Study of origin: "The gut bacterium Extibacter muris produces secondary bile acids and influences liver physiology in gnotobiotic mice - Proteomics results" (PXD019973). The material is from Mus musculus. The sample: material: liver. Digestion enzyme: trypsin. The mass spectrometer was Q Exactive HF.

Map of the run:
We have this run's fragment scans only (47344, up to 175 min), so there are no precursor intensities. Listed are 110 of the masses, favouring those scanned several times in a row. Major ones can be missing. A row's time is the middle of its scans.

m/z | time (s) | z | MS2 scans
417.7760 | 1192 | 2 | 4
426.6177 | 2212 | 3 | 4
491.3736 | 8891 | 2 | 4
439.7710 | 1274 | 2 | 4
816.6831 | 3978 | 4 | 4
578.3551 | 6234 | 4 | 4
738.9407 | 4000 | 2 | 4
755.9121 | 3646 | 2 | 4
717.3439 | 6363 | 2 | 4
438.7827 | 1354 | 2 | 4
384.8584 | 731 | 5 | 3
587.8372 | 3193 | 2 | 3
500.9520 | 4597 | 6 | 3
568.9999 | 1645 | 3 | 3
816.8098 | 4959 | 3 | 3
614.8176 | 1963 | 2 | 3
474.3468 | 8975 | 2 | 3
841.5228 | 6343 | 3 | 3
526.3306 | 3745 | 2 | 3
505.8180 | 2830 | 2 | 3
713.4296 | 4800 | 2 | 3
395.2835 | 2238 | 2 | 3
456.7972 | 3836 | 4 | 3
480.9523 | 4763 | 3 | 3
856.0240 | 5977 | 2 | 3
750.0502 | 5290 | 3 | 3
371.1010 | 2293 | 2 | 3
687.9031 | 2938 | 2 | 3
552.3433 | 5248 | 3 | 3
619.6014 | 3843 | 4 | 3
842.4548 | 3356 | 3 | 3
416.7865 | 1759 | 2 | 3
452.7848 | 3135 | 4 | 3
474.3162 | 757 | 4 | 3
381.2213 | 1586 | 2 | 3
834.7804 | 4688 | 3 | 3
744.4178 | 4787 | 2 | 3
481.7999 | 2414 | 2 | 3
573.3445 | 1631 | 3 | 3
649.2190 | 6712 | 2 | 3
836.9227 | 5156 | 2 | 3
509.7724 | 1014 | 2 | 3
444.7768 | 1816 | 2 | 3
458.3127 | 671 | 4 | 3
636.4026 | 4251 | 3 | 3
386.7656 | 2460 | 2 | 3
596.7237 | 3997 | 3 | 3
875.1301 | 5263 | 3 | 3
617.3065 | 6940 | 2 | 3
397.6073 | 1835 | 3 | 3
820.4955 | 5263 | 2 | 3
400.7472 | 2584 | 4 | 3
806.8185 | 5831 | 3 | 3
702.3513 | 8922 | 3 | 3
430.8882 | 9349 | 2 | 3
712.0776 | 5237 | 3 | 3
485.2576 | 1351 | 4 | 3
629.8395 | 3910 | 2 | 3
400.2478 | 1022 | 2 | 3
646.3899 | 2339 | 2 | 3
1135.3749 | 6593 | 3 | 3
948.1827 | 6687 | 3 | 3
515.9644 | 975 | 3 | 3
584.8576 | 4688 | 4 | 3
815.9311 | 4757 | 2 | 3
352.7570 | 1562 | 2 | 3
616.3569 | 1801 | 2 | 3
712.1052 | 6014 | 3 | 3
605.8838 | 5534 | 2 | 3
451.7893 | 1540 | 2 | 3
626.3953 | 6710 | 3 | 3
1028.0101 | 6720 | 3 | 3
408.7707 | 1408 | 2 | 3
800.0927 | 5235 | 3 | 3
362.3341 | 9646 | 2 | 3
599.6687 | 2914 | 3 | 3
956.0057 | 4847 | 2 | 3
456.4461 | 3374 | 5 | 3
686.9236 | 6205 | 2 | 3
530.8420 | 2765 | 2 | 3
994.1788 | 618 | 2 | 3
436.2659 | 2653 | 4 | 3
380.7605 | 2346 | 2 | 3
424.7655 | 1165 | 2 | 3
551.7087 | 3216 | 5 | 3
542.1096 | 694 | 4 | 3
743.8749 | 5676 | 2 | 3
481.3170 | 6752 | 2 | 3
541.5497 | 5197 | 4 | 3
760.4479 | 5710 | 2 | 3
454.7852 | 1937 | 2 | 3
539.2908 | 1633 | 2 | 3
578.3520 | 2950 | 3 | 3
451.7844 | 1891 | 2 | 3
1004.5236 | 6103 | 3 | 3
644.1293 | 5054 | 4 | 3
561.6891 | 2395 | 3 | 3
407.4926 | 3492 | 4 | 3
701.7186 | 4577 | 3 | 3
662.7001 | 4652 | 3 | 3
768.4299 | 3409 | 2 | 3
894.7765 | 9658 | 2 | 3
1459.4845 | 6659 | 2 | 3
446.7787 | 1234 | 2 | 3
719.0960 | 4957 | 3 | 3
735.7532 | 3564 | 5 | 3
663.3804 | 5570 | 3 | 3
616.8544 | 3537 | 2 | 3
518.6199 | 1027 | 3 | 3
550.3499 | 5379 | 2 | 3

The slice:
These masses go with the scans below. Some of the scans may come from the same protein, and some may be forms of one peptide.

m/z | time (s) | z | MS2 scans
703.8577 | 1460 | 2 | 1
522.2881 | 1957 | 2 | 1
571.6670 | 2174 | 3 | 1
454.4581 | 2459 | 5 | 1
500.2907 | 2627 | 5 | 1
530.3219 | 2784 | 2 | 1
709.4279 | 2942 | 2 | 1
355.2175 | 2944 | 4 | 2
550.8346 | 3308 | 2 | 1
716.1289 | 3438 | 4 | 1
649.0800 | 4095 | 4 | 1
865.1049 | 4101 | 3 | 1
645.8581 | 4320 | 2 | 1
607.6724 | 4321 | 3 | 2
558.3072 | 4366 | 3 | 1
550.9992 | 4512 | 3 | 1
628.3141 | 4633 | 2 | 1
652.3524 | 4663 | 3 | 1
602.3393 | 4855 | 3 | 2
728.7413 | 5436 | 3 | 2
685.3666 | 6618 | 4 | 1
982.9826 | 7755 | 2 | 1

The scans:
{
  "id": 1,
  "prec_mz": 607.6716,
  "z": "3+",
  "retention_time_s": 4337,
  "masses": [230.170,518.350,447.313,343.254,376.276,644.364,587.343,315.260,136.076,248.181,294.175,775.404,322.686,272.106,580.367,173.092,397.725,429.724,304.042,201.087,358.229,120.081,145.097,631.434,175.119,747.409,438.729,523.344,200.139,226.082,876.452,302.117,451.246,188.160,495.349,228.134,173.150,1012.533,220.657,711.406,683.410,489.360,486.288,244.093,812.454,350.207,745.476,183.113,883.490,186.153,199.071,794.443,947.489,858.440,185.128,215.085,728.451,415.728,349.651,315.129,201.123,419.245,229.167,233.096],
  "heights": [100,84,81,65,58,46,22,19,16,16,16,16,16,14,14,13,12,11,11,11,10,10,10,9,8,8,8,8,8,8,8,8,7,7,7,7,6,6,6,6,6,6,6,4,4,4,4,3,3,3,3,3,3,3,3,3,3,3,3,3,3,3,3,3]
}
Peak annotations: y1 +K(tmt) 376.276; y2 +A 447.313; y3 +A 518.350; y4 +L 631.434; y5 +N 745.476; b1 +(tmt)-L 343.254; b3 +PM(ox) 587.343; b4 +G 644.364; b5 +M 775.404; b6 +T 876.452; b7 +A 947.489; y5-NH3 728.451; b3-CH4SO 523.344; b4-CH4SO 580.367; b5-CH4SO 711.406; b6-CH4SO 812.454; b6-H2O 858.440; b7-CH4SO 883.490; b8-CH4SO 1012.533; a1 315.260; a5 747.409; TA-CO internal 145.097; TA internal 173.092; LA internal 185.128; NL-CO internal 200.139; AE internal 201.087; MT-H2O internal 215.085; EN-H2O internal 226.082; NL internal 228.134; MT internal 233.096; EN internal 244.093; PM(ox)G internal 302.117; AEN internal 315.129; cleaved tag 230.170
Best candidate: (tmt)-LPM(ox)GMTAENLAAK(tmt), probability 99%

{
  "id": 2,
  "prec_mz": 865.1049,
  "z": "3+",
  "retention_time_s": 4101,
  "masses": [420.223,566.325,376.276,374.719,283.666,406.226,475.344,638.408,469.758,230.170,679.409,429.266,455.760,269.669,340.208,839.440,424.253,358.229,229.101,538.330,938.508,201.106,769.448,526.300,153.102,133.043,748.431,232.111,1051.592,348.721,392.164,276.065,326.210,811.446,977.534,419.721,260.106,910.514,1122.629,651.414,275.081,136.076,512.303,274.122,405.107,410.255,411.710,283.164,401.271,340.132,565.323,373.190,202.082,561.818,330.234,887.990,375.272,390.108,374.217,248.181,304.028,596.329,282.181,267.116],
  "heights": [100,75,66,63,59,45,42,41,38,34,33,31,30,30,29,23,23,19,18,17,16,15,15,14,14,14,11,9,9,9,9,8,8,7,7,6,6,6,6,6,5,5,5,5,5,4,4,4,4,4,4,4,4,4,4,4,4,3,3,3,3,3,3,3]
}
Peak annotations: y1 +K(tmt) 376.276; y2 +V 475.344; y3 +Y 638.408; y4 +M 769.448; b1 +(tmt)-Q 358.229; b2 +A 429.266; b3 +H 566.325; b3^2 283.666; b4 +L 679.409; b4^2 340.208; b5 +C(cam) 839.440; b5^2 420.223; b6 +V 938.508; b6^2 469.758; b7 +L 1051.592; b7^2 526.300; b8 +A 1122.629; b8^2 561.818; y6-H2O 977.534; b5-NH3^2 411.710; b9-H2O^2 596.329; a1 330.234; a2 401.271; a3 538.330; a4 651.414; a5 811.446; a6 910.514; PM-CO internal 201.106; SN internal 202.082; PM internal 229.101; C(cam)V-CO internal 232.111; C(cam)V internal 260.106; LC(cam) internal 274.122; NC(cam) internal 275.081; C(cam)D internal 276.065; LC(cam)V internal 373.190; NC(cam)D internal 390.108; PMY internal 392.164; C(cam)DE internal 405.107; immonium C(cam) 133.043; immonium Y 136.076; cleaved tag 230.170
Best candidate: (tmt)-QAHLC(cam)VLASNC(cam)DEPMYVK(tmt), probability 99%

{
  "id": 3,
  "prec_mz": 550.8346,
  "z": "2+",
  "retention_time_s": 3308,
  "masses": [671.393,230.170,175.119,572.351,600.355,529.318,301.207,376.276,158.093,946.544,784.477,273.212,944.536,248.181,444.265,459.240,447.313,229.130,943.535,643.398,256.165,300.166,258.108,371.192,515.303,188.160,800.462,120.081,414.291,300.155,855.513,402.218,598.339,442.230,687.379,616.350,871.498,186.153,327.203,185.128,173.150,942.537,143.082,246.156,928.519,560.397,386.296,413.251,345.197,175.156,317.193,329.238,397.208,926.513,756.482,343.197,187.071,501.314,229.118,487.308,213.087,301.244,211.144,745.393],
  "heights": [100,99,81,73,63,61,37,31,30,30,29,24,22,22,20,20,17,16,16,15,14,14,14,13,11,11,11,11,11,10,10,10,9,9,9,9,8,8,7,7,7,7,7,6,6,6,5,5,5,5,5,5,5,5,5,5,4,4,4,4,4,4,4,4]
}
Peak annotations: y1 +R 175.119; y2 +A 246.156; y3 +A 317.193; y5 +AL 501.314; y6 +A 572.351; y7 +D 687.379; y8 +I 800.462; b1 +(tmt)-A 301.207; b2 +I 414.291; b3 +D 529.318; b4 +A 600.355; b5 +A 671.393; b6 +L 784.477; b7 +A 855.513; y1-NH3 158.093; y2-NH3 229.130; y3-NH3 300.166; y4-NH3 413.251; a1 273.212; a2 386.296; a5 643.398; a6 756.482; AA internal 143.082; AL internal 185.128; DA internal 187.071; ID internal 229.118; AAL internal 256.165; DAA internal 258.108; IDA internal 300.155; AALA internal 327.203; IDAA internal 371.192; cleaved tag 230.170
Best candidate: (tmt)-AIDAALAAR, probability 99%

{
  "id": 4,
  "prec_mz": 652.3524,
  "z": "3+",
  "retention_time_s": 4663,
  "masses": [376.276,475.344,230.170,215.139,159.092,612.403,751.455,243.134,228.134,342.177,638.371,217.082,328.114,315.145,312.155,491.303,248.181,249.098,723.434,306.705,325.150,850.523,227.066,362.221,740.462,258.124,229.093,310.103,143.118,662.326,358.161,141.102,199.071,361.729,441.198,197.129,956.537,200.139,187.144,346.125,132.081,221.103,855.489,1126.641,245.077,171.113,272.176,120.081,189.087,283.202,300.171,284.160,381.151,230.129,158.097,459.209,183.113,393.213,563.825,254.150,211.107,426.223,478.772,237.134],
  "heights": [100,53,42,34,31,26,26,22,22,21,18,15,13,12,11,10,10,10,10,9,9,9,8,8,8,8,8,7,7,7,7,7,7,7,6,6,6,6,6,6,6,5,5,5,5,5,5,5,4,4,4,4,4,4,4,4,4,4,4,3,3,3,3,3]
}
Peak annotations: y1 +K(tmt) 376.276; y2 +V 475.344; y3 +H 612.403; y3^2 306.705; y4 +Q 740.462; y5 +D 855.489; y6 +T 956.537; y6^2 478.772; y8 +GL 1126.641; y8^2 563.825; b2 +LE 243.134; b3 +D 358.161; b4 +T 459.209; y4-NH3 723.434; y4-NH3^2 362.221; b4-H2O 441.198; a2 215.139; GL-CO internal 143.118; GL internal 171.113; DT-CO internal 189.087; DT-H2O internal 199.071; DT internal 217.082; ED-H2O internal 227.066; WA-CO internal 230.129; HV internal 237.134; ED internal 245.077; WA internal 258.124; LW-CO internal 272.176; LW internal 300.171; WAG internal 315.145; EDT-H2O internal 328.114; EDT internal 346.125; DQH internal 381.151; immonium W 159.092; cleaved tag 230.170
Best candidate: LEDTLWAGLTDQHVK(tmt), probability 99%

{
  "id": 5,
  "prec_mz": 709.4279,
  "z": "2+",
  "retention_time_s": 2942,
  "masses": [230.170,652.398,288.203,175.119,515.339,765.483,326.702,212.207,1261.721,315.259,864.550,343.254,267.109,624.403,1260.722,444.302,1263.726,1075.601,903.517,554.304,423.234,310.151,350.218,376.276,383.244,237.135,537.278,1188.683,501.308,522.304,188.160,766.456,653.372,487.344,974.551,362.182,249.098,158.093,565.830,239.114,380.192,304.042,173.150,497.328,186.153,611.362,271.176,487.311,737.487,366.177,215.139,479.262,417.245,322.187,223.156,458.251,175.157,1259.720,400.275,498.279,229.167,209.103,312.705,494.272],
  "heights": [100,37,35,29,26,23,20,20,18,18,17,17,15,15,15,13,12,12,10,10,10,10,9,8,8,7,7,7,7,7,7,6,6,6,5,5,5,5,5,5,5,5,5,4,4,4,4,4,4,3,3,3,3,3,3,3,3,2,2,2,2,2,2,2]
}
Peak annotations: y1 +R 175.119; y2 +L 288.203; y3 +E 417.245; y4 +H 554.304; y5 +V 653.372; y6 +L 766.456; y7 +H 903.517; y8 +A 974.551; y9 +T 1075.601; b1 +(tmt)-I 343.254; b2 +T 444.302; b3 +A 515.339; b4 +H 652.398; b5 +L 765.483; b5^2 383.244; b6 +V 864.550; b7^2 +H 501.308; b8^2 +E 565.830; y1-NH3 158.093; y2-NH3 271.176; y4-NH3 537.278; y8-NH3^2 479.262; b3-H2O 497.328; a1 315.259; a3 487.344; a4 624.403; a5 737.487; AH internal 209.103; VH internal 237.135; HE-CO internal 239.114; HE-H2O internal 249.098; HE internal 267.109; TAH internal 310.151; AHL internal 322.187; HLV internal 350.218; HEL-H2O internal 362.182; VHE internal 366.177; HEL internal 380.192; TAHL internal 423.234; cleaved tag 230.170
Best candidate: (tmt)-ITAHLVHELR, probability 99%

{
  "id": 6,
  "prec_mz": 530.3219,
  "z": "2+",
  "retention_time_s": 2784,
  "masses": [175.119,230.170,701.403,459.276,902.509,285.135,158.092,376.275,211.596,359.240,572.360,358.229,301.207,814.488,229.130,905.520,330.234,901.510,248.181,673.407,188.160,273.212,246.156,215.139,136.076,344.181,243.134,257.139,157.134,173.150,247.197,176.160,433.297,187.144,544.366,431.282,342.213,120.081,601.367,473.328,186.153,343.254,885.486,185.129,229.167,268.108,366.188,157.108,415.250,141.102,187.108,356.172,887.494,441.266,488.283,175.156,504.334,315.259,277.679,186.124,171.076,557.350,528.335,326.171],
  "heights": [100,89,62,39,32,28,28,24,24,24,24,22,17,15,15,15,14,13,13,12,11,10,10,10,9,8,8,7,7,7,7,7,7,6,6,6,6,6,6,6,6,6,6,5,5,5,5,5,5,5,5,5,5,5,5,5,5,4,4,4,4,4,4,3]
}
Peak annotations: y1 +R 175.119; y2 +A 246.156; y3 +L 359.240; y4 +E 488.283; y5 +L 601.367; b1 +(tmt)-Q 358.229; b2 +T 459.276; b3 +L 572.360; b4 +E 701.403; b5 +L 814.488; y1-H2O 157.108; y1-NH3 158.092; y2-NH3 229.130; y3-NH3 342.213; b2-H2O 441.266; a1 330.234; a2 431.282; a3 544.366; a4 673.407; LA-CO internal 157.134; LA internal 185.129; TL-CO internal 187.144; TL internal 215.139; LE internal 243.134; TLE-H2O internal 326.171; TLE internal 344.181; cleaved tag 230.170
Best candidate: (tmt)-QTLELAR, probability 85%; (tmt)-QTLEIAR, probability 15%
Leucine and isoleucine cannot be told apart here.

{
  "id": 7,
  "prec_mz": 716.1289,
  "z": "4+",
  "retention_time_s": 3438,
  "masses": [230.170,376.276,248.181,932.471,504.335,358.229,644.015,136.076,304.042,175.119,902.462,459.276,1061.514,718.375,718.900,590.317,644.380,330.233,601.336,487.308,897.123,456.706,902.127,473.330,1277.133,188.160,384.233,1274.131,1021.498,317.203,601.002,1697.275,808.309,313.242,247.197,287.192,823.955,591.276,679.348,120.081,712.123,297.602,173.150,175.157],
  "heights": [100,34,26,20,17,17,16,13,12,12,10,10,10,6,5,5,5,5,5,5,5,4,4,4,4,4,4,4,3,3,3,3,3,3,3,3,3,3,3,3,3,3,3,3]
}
Peak annotations: y1 +K(tmt) 376.276; y2 +Q 504.335; y10^2 718.900; y13^3 +HAR 601.002; y14^3 +E 644.015; b1 +(tmt)-Q 358.229; b2 +T 459.276; b3 +M 590.317; b4 +Q 718.375; b6 +VD 932.471; b7 +E 1061.514; y2-NH3 487.308; y12-NH3^2 823.955; b8-NH3^2 591.276; a1 330.233; cleaved tag 230.170; y13^3 isotope 601.336
Best candidate: (tmt)-QTMQVDEHARPQTTLEQLQK(tmt) with a sodium ion in place of a proton (+21.982 Da) (unlocalised), probability 40%

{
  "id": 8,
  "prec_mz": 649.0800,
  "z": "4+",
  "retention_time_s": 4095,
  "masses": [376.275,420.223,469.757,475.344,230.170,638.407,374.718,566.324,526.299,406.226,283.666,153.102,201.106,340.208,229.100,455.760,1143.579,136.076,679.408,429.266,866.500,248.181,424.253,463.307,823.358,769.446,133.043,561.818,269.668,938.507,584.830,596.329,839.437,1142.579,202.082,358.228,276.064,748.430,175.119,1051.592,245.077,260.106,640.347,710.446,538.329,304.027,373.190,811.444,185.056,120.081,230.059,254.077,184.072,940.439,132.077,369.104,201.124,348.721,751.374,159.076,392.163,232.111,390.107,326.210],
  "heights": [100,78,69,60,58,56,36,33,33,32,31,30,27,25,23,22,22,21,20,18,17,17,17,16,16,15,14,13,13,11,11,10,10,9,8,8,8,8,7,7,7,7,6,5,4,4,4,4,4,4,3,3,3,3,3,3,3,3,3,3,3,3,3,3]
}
The same neutral mass as scan 2, in a different charge state and at about the same time. Recurring here: scan 2's b6^2, b7, b7^2, b8^2, y1, y2, y3 and y4.
Peak annotations: y1 +K(tmt) 376.275; y2 +V 475.344; y3 +Y 638.407; y4 +M 769.446; y5 +P 866.500; b1 +(tmt)-Q 358.228; b2 +A 429.266; b3 +H 566.324; b3^2 283.666; b4 +L 679.408; b4^2 340.208; b5 +C(cam) 839.437; b5^2 420.223; b6 +V 938.507; b6^2 469.757; b7 +L 1051.592; b7^2 526.299; b8^2 +A 561.818; b9-H2O^2 596.329; a3 538.329; a5 811.444; AS internal 159.076; SN-H2O internal 184.072; PM-CO internal 201.106; SN internal 202.082; PM internal 229.100; C(cam)V-CO internal 232.111; DE internal 245.077; C(cam)V internal 260.106; C(cam)D internal 276.064; LC(cam)V internal 373.190; NC(cam)D internal 390.107; PMY internal 392.163; immonium C(cam) 133.043; immonium Y 136.076; cleaved tag 230.170
Best candidate: (tmt)-QAHLC(cam)VLASNC(cam)DEPMYVK(tmt), probability 99%

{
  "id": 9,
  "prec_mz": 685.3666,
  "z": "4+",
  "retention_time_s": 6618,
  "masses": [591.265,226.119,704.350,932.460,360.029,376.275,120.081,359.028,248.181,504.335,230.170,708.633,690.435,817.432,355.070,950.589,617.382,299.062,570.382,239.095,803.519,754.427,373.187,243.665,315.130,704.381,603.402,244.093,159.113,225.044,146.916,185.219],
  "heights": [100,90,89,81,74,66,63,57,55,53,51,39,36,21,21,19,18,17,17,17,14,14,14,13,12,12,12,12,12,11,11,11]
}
Peak annotations: y1 +K(tmt) 376.275; y2 +Q 504.335; y3 +V 603.402; y4 +S 690.435; y5 +L 803.519; y6 +F 950.589; b3 +(tmt)-DMD 591.265; b4 +L 704.350; b5 +I 817.432; b6 +D 932.460; PQ internal 226.119; NE internal 244.093; NEA internal 315.130; PQF internal 373.187; immonium F 120.081; cleaved tag 230.170
Best candidate: (tmt)-DMDLIDVNEAFAPQFLSVQK(tmt), probability 99%

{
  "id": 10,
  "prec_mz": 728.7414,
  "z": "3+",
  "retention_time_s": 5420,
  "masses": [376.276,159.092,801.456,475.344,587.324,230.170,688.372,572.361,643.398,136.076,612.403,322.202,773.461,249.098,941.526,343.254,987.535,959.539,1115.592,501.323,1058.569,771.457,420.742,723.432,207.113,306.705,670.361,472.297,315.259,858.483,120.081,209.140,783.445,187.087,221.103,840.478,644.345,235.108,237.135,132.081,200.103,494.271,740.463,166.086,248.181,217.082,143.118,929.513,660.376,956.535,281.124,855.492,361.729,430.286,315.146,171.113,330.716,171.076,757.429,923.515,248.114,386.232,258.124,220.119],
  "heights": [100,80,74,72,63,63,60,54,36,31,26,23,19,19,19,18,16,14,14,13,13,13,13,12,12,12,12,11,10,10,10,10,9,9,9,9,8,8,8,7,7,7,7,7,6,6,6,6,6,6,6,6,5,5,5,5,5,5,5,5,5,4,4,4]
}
Relative to scan 4, the neutral mass is about 229.17 Da heavier. Recurring here: that scan's y1, y2, y3, y3^2, y4, y5 and y6. Moved by the same mass: that scan's b2 to 472.297, b3 to 587.324, b4 to 688.372.
Peak annotations: y1 +K(tmt) 376.276; y2 +V 475.344; y3 +H 612.403; y3^2 306.705; y4 +Q 740.463; y5 +D 855.492; y6 +T 956.535; b1 +(tmt)-L 343.254; b2 +E 472.297; b3 +D 587.324; b4 +T 688.372; b5 +L 801.456; b6 +W 987.535; b7 +A 1058.569; b8 +G 1115.592; y4-NH3 723.432; b4-H2O 670.361; b5-H2O 783.445; a1 315.259; a4 660.376; a5 773.461; a6 959.539; GL-CO internal 143.118; GL internal 171.113; HV-CO internal 209.140; DT internal 217.082; HV internal 237.135; WA internal 258.124; WAG internal 315.146; immonium W 159.092; cleaved tag 230.170
Best candidate: (tmt)-LEDTLWAGLTDQHVK(tmt), probability 99%

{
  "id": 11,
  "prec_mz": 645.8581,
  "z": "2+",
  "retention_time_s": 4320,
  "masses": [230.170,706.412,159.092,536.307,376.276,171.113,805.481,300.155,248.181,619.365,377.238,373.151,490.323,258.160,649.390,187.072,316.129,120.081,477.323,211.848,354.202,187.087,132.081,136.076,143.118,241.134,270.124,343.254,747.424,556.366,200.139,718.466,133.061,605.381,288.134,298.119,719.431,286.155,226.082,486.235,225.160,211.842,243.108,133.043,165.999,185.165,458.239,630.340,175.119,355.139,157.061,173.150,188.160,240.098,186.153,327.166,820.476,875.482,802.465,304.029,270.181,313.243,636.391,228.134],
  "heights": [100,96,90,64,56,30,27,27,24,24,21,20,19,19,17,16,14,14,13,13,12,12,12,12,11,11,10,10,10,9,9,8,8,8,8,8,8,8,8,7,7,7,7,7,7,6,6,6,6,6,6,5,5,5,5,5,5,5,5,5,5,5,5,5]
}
Peak annotations: y1 +K(tmt) 376.276; y2 +C(cam) 536.307; y3 +L 649.390; y4 +G 706.412; y5 +V 805.481; b2 +LG 171.113; b3 +E 300.155; b4 +W 486.235; a2 143.118; a4 458.239; GE internal 187.072; WV-CO internal 258.160; VGL internal 270.181; WV internal 286.155; EW-CO internal 288.134; EW-H2O internal 298.119; EW internal 316.129; GEW-H2O internal 355.139; GEW internal 373.151; immonium C(cam) 133.043; immonium W 159.092; cleaved tag 230.170
Best candidate: LGEWVGLC(cam)K(tmt), probability 99%

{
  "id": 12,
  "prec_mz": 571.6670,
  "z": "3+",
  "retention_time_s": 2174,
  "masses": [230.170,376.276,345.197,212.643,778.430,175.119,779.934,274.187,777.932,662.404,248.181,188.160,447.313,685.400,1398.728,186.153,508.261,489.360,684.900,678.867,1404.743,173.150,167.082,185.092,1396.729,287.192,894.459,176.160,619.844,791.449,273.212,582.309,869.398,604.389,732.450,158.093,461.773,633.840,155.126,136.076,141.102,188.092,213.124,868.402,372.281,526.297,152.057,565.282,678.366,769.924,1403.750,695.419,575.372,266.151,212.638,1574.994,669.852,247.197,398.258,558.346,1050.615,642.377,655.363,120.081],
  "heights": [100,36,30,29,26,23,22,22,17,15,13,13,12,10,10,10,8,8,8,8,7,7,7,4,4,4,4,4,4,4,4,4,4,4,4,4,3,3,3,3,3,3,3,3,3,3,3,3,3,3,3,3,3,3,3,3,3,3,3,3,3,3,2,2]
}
Peak annotations: y1 +K(tmt) 376.276; y2 +A 447.313; y3 +Q 575.372; y4 +S 662.404; y5 +E 791.449; y8^2 +YGK(tmt) 684.900; b1 +(tmt)-D 345.197; b2 +Y 508.261; b3 +G 565.282; b4^2 +K(tmt) 461.773; b5^2 +E 526.297; b7^2 +SQ 633.840; y3-NH3 558.346; immonium Y 136.076; cleaved tag 230.170; y8^2 isotope 685.400
Best candidate: (tmt)-DYGK(tmt)ESQAK(tmt), probability 99%

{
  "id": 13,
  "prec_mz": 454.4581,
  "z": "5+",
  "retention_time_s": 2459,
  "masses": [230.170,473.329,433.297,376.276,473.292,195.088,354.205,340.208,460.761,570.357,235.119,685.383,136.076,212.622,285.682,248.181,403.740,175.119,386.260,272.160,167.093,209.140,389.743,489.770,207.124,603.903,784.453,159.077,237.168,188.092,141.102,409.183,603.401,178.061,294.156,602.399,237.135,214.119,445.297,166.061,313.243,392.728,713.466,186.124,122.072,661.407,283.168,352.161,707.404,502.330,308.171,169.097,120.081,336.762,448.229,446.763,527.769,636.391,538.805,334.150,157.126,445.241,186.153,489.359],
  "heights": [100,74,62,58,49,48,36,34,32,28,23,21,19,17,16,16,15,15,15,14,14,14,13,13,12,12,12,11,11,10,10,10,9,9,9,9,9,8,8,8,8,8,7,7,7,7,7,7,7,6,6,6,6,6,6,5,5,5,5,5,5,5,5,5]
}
Peak annotations: y1 +K(tmt) 376.276; y2 +G 433.297; y3 +H 570.357; y3^2 285.682; y4 +D 685.383; y5 +V 784.453; y5^2 392.728; y7^2 +GH 489.770; b2 +DK(tmt) 473.292; b4 +PH 707.404; b4^2 354.205; b5^2 +V 403.740; b6^2 +N 460.761; b8^2 +VG 538.805; a2 445.297; GTI internal 272.160; GHV internal 294.156; IGH internal 308.171; HVD internal 352.161; GHVD internal 409.183; PHVN internal 448.229; cleaved tag 230.170
Best candidate: DK(tmt)PHVNVGTIGHVDHGK(tmt), probability 99%

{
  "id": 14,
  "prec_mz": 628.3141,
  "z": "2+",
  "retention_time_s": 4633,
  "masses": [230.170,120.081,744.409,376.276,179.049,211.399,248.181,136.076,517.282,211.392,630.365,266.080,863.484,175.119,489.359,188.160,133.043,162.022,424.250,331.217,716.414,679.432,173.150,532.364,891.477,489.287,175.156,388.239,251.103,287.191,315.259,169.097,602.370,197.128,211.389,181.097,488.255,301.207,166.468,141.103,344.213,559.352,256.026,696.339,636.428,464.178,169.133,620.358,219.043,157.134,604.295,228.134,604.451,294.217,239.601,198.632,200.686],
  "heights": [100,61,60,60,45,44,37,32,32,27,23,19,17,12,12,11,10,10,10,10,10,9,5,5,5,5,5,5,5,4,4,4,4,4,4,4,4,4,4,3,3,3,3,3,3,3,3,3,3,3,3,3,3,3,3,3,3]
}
Peak annotations: y1 +C(cam) 179.049; y2 +S 266.080; b1 +(tmt)-T 331.217; b2 +G 388.239; b3 +E 517.282; b4 +L 630.365; b5 +N 744.409; b6 +F 891.477; a3 489.287; a4 602.370; a5 716.414; a6 863.484; immonium F 120.081; immonium C(cam) 133.043; cleaved tag 230.170
Best candidate: (tmt)-TGELNFVSC(cam), probability 99%

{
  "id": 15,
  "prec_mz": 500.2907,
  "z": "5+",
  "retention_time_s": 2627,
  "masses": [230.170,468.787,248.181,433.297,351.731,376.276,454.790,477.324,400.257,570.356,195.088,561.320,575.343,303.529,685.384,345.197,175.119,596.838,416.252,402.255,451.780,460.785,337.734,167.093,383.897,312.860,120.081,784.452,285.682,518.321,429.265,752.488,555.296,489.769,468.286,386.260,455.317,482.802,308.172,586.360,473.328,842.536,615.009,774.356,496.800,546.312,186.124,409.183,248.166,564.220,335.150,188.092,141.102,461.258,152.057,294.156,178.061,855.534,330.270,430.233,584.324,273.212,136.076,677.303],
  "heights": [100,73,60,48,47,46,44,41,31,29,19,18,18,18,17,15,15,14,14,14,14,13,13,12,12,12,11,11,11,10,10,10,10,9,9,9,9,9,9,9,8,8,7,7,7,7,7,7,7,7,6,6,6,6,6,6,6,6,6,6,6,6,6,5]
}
Compared with scan 13, this peptide measures about 229.16 Da heavier. Recurring here: scan 13's y1, y2, y3, y3^2, y4, y5 and y7^2. Moved by the same mass, divided by the ion's charge: scan 13's b4^2 to 468.787, b5^2 to 518.321, b6^2 to 575.343.
Peak annotations: y1 +K(tmt) 376.276; y2 +G 433.297; y3 +H 570.356; y3^2 285.682; y4 +D 685.384; y5 +V 784.452; y6^2 +H 461.258; y7^2 +G 489.769; y8^2 +I 546.312; y9^2 +T 596.838; b1 +(tmt)-D 345.197; b2^2 +K(tmt) 351.731; b3^2 +P 400.257; b4^2 +H 468.787; b4^3 312.860; b5^2 +V 518.321; b6^2 +N 575.343; b6^3 383.897; GHV internal 294.156; IGH internal 308.172; GHVD internal 409.183; cleaved tag 230.170
Best candidate: (tmt)-DK(tmt)PHVNVGTIGHVDHGK(tmt), probability 99%

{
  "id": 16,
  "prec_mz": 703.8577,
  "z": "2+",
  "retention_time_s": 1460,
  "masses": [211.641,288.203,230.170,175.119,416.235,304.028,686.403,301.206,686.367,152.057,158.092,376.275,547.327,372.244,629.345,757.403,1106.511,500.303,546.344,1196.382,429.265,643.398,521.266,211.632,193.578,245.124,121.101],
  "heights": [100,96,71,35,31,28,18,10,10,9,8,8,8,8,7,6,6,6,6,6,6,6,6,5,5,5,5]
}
Peak annotations: y1 +R 175.119; y5 521.266; y12 1106.511; b1 +(tmt)-A 301.206; b2 +A 372.244; b3 +G 429.265; b4 +A 500.303; b5 +E 629.345; b6 +G 686.367; b7 +A 757.403; y1-NH3 158.092; y2-NH3 245.124; cleaved tag 230.170
Best candidate: (tmt)-AAGAEGAESTASR, probability 99%

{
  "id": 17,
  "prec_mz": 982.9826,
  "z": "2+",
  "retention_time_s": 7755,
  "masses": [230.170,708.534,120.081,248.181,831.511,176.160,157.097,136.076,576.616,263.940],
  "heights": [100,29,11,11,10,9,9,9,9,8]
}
Peak annotations: nothing assigned
Best candidate: unassigned

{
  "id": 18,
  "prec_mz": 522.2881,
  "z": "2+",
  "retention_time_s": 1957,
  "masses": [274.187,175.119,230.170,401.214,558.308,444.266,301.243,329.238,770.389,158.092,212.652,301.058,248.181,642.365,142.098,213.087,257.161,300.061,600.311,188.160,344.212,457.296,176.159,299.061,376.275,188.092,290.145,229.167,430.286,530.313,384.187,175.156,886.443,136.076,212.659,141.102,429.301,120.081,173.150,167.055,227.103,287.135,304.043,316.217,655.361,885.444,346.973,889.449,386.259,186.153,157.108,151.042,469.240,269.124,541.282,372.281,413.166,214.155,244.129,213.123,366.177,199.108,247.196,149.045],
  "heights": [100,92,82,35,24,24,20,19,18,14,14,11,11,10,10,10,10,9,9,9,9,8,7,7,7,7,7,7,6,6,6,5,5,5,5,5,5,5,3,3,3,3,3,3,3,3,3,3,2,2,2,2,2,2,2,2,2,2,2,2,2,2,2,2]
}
Peak annotations: y1 +R 175.119; y2 +V 274.187; y5 +NPD 600.311; b1 +(tmt)-V 329.238; b2 +D 444.266; b3 +N 558.308; b4 +P 655.361; b5 +D 770.389; y1-H2O 157.108; y1-NH3 158.092; y2-NH3 257.161; y4-NH3 469.240; b3-NH3 541.282; a1 301.243; a3 530.313; PD internal 213.087; cleaved tag 230.170
Best candidate: (tmt)-VDNPDVR, probability 95%

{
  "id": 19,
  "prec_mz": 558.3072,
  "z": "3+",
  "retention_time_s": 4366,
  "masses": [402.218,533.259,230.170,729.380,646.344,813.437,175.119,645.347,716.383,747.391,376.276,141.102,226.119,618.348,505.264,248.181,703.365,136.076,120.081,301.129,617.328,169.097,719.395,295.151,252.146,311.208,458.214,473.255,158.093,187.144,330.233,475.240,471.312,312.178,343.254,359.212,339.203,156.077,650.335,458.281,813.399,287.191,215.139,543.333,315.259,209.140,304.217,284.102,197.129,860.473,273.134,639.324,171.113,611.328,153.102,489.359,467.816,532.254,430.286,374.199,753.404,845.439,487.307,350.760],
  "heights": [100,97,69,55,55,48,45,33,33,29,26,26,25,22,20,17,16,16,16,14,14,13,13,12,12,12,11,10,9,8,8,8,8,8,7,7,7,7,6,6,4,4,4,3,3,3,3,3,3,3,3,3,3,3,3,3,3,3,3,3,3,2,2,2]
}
Peak annotations: y1 +R 175.119; y2 +H 312.178; y3 +Y 475.240; y5 +GI 645.347; y6 +A 716.383; y7 +P 813.437; b1 +(tmt)-G 287.191; b2 +D 402.218; b3 +M 533.259; b4 +I 646.344; b5 +T 747.391; b6 +L 860.473; y1-NH3 158.093; y2-NH3 295.151; y3-NH3 458.214; b5-H2O 729.380; a3 505.264; a4 618.348; a5 719.395; PA-CO internal 141.102; PA internal 169.097; GI internal 171.113; IT-CO internal 187.144; IT-H2O internal 197.129; IT internal 215.139; PAG internal 226.119; YH-CO internal 273.134; YH internal 301.129; LPAG internal 339.203; PAGIYH internal 639.324; immonium Y 136.076; cleaved tag 230.170
Best candidate: (tmt)-GDMITLPAGIYHR, probability 99%

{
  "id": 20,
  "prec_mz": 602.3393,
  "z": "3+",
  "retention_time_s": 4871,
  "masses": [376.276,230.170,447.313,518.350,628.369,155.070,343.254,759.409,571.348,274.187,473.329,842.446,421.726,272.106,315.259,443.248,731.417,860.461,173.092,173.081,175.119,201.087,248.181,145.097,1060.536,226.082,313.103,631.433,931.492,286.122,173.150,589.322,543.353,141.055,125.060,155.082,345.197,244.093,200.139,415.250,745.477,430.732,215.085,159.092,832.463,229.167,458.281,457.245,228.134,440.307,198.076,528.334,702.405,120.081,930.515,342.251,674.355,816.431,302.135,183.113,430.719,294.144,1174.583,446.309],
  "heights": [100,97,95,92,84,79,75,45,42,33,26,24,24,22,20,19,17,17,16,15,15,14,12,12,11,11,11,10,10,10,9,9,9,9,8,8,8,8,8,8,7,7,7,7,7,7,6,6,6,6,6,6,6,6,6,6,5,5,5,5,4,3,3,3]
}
Against scan 1, this peptide measures about 16.00 Da lighter. Shared peaks include that scan's b1, y1, y2, y3, y4 and y5. Moved by the same mass: that scan's b3 to 571.348, b4 to 628.369, b5 to 759.409, b6 to 860.461, b7 to 931.492.
Peak annotations: y1 +K(tmt) 376.276; y2 +A 447.313; y3 +A 518.350; y4 +L 631.433; y5 +N 745.477; y9^2 589.322; b1 +(tmt)-L 343.254; b2 +P 440.307; b3 +M 571.348; b4 +G 628.369; b5 +M 759.409; b6 +T 860.461; b7 +A 931.492; b8 +E 1060.536; b9 +N 1174.583; y11-H2O^2 674.355; b6-H2O 842.446; a1 315.259; a3 543.353; a5 731.417; a6 832.463; TA-CO internal 145.097; TA-H2O internal 155.082; TA internal 173.092; NL-CO internal 200.139; AE internal 201.087; EN-H2O internal 226.082; NL internal 228.134; EN internal 244.093; PMG internal 286.122; TAE internal 302.135; cleaved tag 230.170
Best candidate: (tmt)-LPMGMTAENLAAK(tmt), probability 99%

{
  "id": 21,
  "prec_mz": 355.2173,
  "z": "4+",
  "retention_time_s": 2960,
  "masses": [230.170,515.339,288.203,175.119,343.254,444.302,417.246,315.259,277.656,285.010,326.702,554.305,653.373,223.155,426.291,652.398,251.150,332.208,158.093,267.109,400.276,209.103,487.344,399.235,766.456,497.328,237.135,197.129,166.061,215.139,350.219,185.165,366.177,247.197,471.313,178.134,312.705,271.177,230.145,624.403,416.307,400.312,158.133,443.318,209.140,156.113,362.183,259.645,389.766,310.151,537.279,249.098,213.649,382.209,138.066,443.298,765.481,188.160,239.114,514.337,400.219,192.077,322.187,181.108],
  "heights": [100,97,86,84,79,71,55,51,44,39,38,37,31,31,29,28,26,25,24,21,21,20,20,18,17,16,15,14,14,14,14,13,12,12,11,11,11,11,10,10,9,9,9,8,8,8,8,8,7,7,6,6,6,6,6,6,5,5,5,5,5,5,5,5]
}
Same neutral mass as scan 5, in a different charge state and at about the same time. The peaks in common include that scan's b4, b5, y1, y2, y3, y4, y5 and y6.
Peak annotations: y1 +R 175.119; y2 +L 288.203; y3 +E 417.246; y4 +H 554.305; y4^2 277.656; y5 +V 653.373; y6 +L 766.456; b1 +(tmt)-I 343.254; b2 +T 444.302; b3 +A 515.339; b4 +H 652.398; b4^2 326.702; b5 +L 765.481; y1-NH3 158.093; y2-NH3 271.177; y3-H2O 399.235; y3-NH3 400.219; y4-NH3 537.279; b2-H2O 426.291; b3-H2O 497.328; a1 315.259; a2 416.307; a3 487.344; a4 624.403; AH-CO internal 181.108; AH internal 209.103; VH-CO internal 209.140; HL-CO internal 223.155; VH internal 237.135; HE-CO internal 239.114; HE-H2O internal 249.098; HL internal 251.150; HE internal 267.109; TAH internal 310.151; AHL internal 322.187; HLV internal 350.219; VHE internal 366.177; cleaved tag 230.170
Best candidate: (tmt)-ITAHLVHELR, probability 99%

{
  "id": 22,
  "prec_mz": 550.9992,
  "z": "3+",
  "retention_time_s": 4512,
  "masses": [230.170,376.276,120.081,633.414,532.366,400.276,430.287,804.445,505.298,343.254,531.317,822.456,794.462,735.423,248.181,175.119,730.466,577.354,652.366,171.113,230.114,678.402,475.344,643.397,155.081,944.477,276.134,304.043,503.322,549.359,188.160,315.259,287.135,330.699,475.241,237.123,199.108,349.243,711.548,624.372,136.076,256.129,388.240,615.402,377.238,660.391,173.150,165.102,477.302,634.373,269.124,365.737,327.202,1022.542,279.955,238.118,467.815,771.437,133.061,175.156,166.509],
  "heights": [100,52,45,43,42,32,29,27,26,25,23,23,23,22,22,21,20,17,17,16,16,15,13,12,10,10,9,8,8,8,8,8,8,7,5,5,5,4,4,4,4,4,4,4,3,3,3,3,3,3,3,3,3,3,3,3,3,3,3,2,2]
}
Peak annotations: y1 +K(tmt) 376.276; y2 +V 475.344; y3 +G 532.366; y4 +T 633.414; y5 +P 730.466; y5^2 365.737; b1 +(tmt)-I 343.254; b2 +S 430.287; b3 +F 577.354; b4 +T 678.402; b5 +G 735.423; b6 +S 822.456; y4-H2O 615.402; b4-H2O 660.391; b6-H2O 804.445; a1 315.259; a3 549.359; a6 794.462; PT-CO internal 171.113; PT internal 199.108; PTG-H2O internal 238.118; PTG internal 256.129; immonium F 120.081; cleaved tag 230.170
Best candidate: (tmt)-ISFTGSVPTGVK(tmt), probability 99%

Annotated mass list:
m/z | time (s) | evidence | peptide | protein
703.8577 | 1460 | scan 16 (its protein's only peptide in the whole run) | (tmt)-AAGAEGAESTASR | Nhsl3 (rests on one peptide)
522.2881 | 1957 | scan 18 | (tmt)-VDNPDVR | Hdgfl2
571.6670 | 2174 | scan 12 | (tmt)-DYGK(tmt)ESQAK(tmt) | Rps12
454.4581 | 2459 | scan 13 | DK(tmt)PHVNVGTIGHVDHGK(tmt) | Tufm
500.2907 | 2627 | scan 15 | (tmt)-DK(tmt)PHVNVGTIGHVDHGK(tmt) | Tufm
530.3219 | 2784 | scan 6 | (tmt)-QTLELAR | Ubqln1 (or a close relative)
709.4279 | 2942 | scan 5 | (tmt)-ITAHLVHELR | Acaa2
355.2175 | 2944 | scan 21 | (tmt)-ITAHLVHELR | Acaa2
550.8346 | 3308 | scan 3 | (tmt)-AIDAALAAR | Aldh4a1
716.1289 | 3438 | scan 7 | (tmt)-QTMQVDEHARPQTTLEQLQK(tmt) with a sodium ion in place of a proton (+21.982 Da); the site is not settled (only a guess) | Acaa2, if the peptide is right
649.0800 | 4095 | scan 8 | (tmt)-QAHLC(cam)VLASNC(cam)DEPMYVK(tmt) | Rps12
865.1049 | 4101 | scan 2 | (tmt)-QAHLC(cam)VLASNC(cam)DEPMYVK(tmt) | Rps12
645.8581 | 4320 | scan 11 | LGEWVGLC(cam)K(tmt) | Rps12
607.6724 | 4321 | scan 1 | (tmt)-LPM(ox)GMTAENLAAK(tmt) | Acaa2
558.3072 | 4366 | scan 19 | (tmt)-GDMITLPAGIYHR | Adi1
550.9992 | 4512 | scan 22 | (tmt)-ISFTGSVPTGVK(tmt) | Aldh9a1
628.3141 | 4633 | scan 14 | (tmt)-TGELNFVSC(cam) | Ester hydrolase C11orf54 homolog (Q91V76)
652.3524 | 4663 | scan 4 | LEDTLWAGLTDQHVK(tmt) | Acaa2
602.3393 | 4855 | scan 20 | (tmt)-LPMGMTAENLAAK(tmt) | Acaa2
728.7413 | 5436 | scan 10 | (tmt)-LEDTLWAGLTDQHVK(tmt) | Acaa2
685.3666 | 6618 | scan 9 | (tmt)-DMDLIDVNEAFAPQFLSVQK(tmt) | Acaa2
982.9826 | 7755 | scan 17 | unlabelled | -

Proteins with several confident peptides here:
- Scans 1, 4, 5, 9, 10, 20 and 21: 4 peptides of 3-ketoacyl-CoA thiolase, mitochondrial (Acaa2, Q8BWT1). These scans cover residues 144-171, 313-332 and 361-370 of its 397 residues. Scan 7 may belong here too.
- Scans 2, 8, 11 and 12: 3 peptides of Small ribosomal subunit protein eS12 (Rps12, P63323). These scans cover residues 46-63, 85-93 and 113-121 of its 132 residues.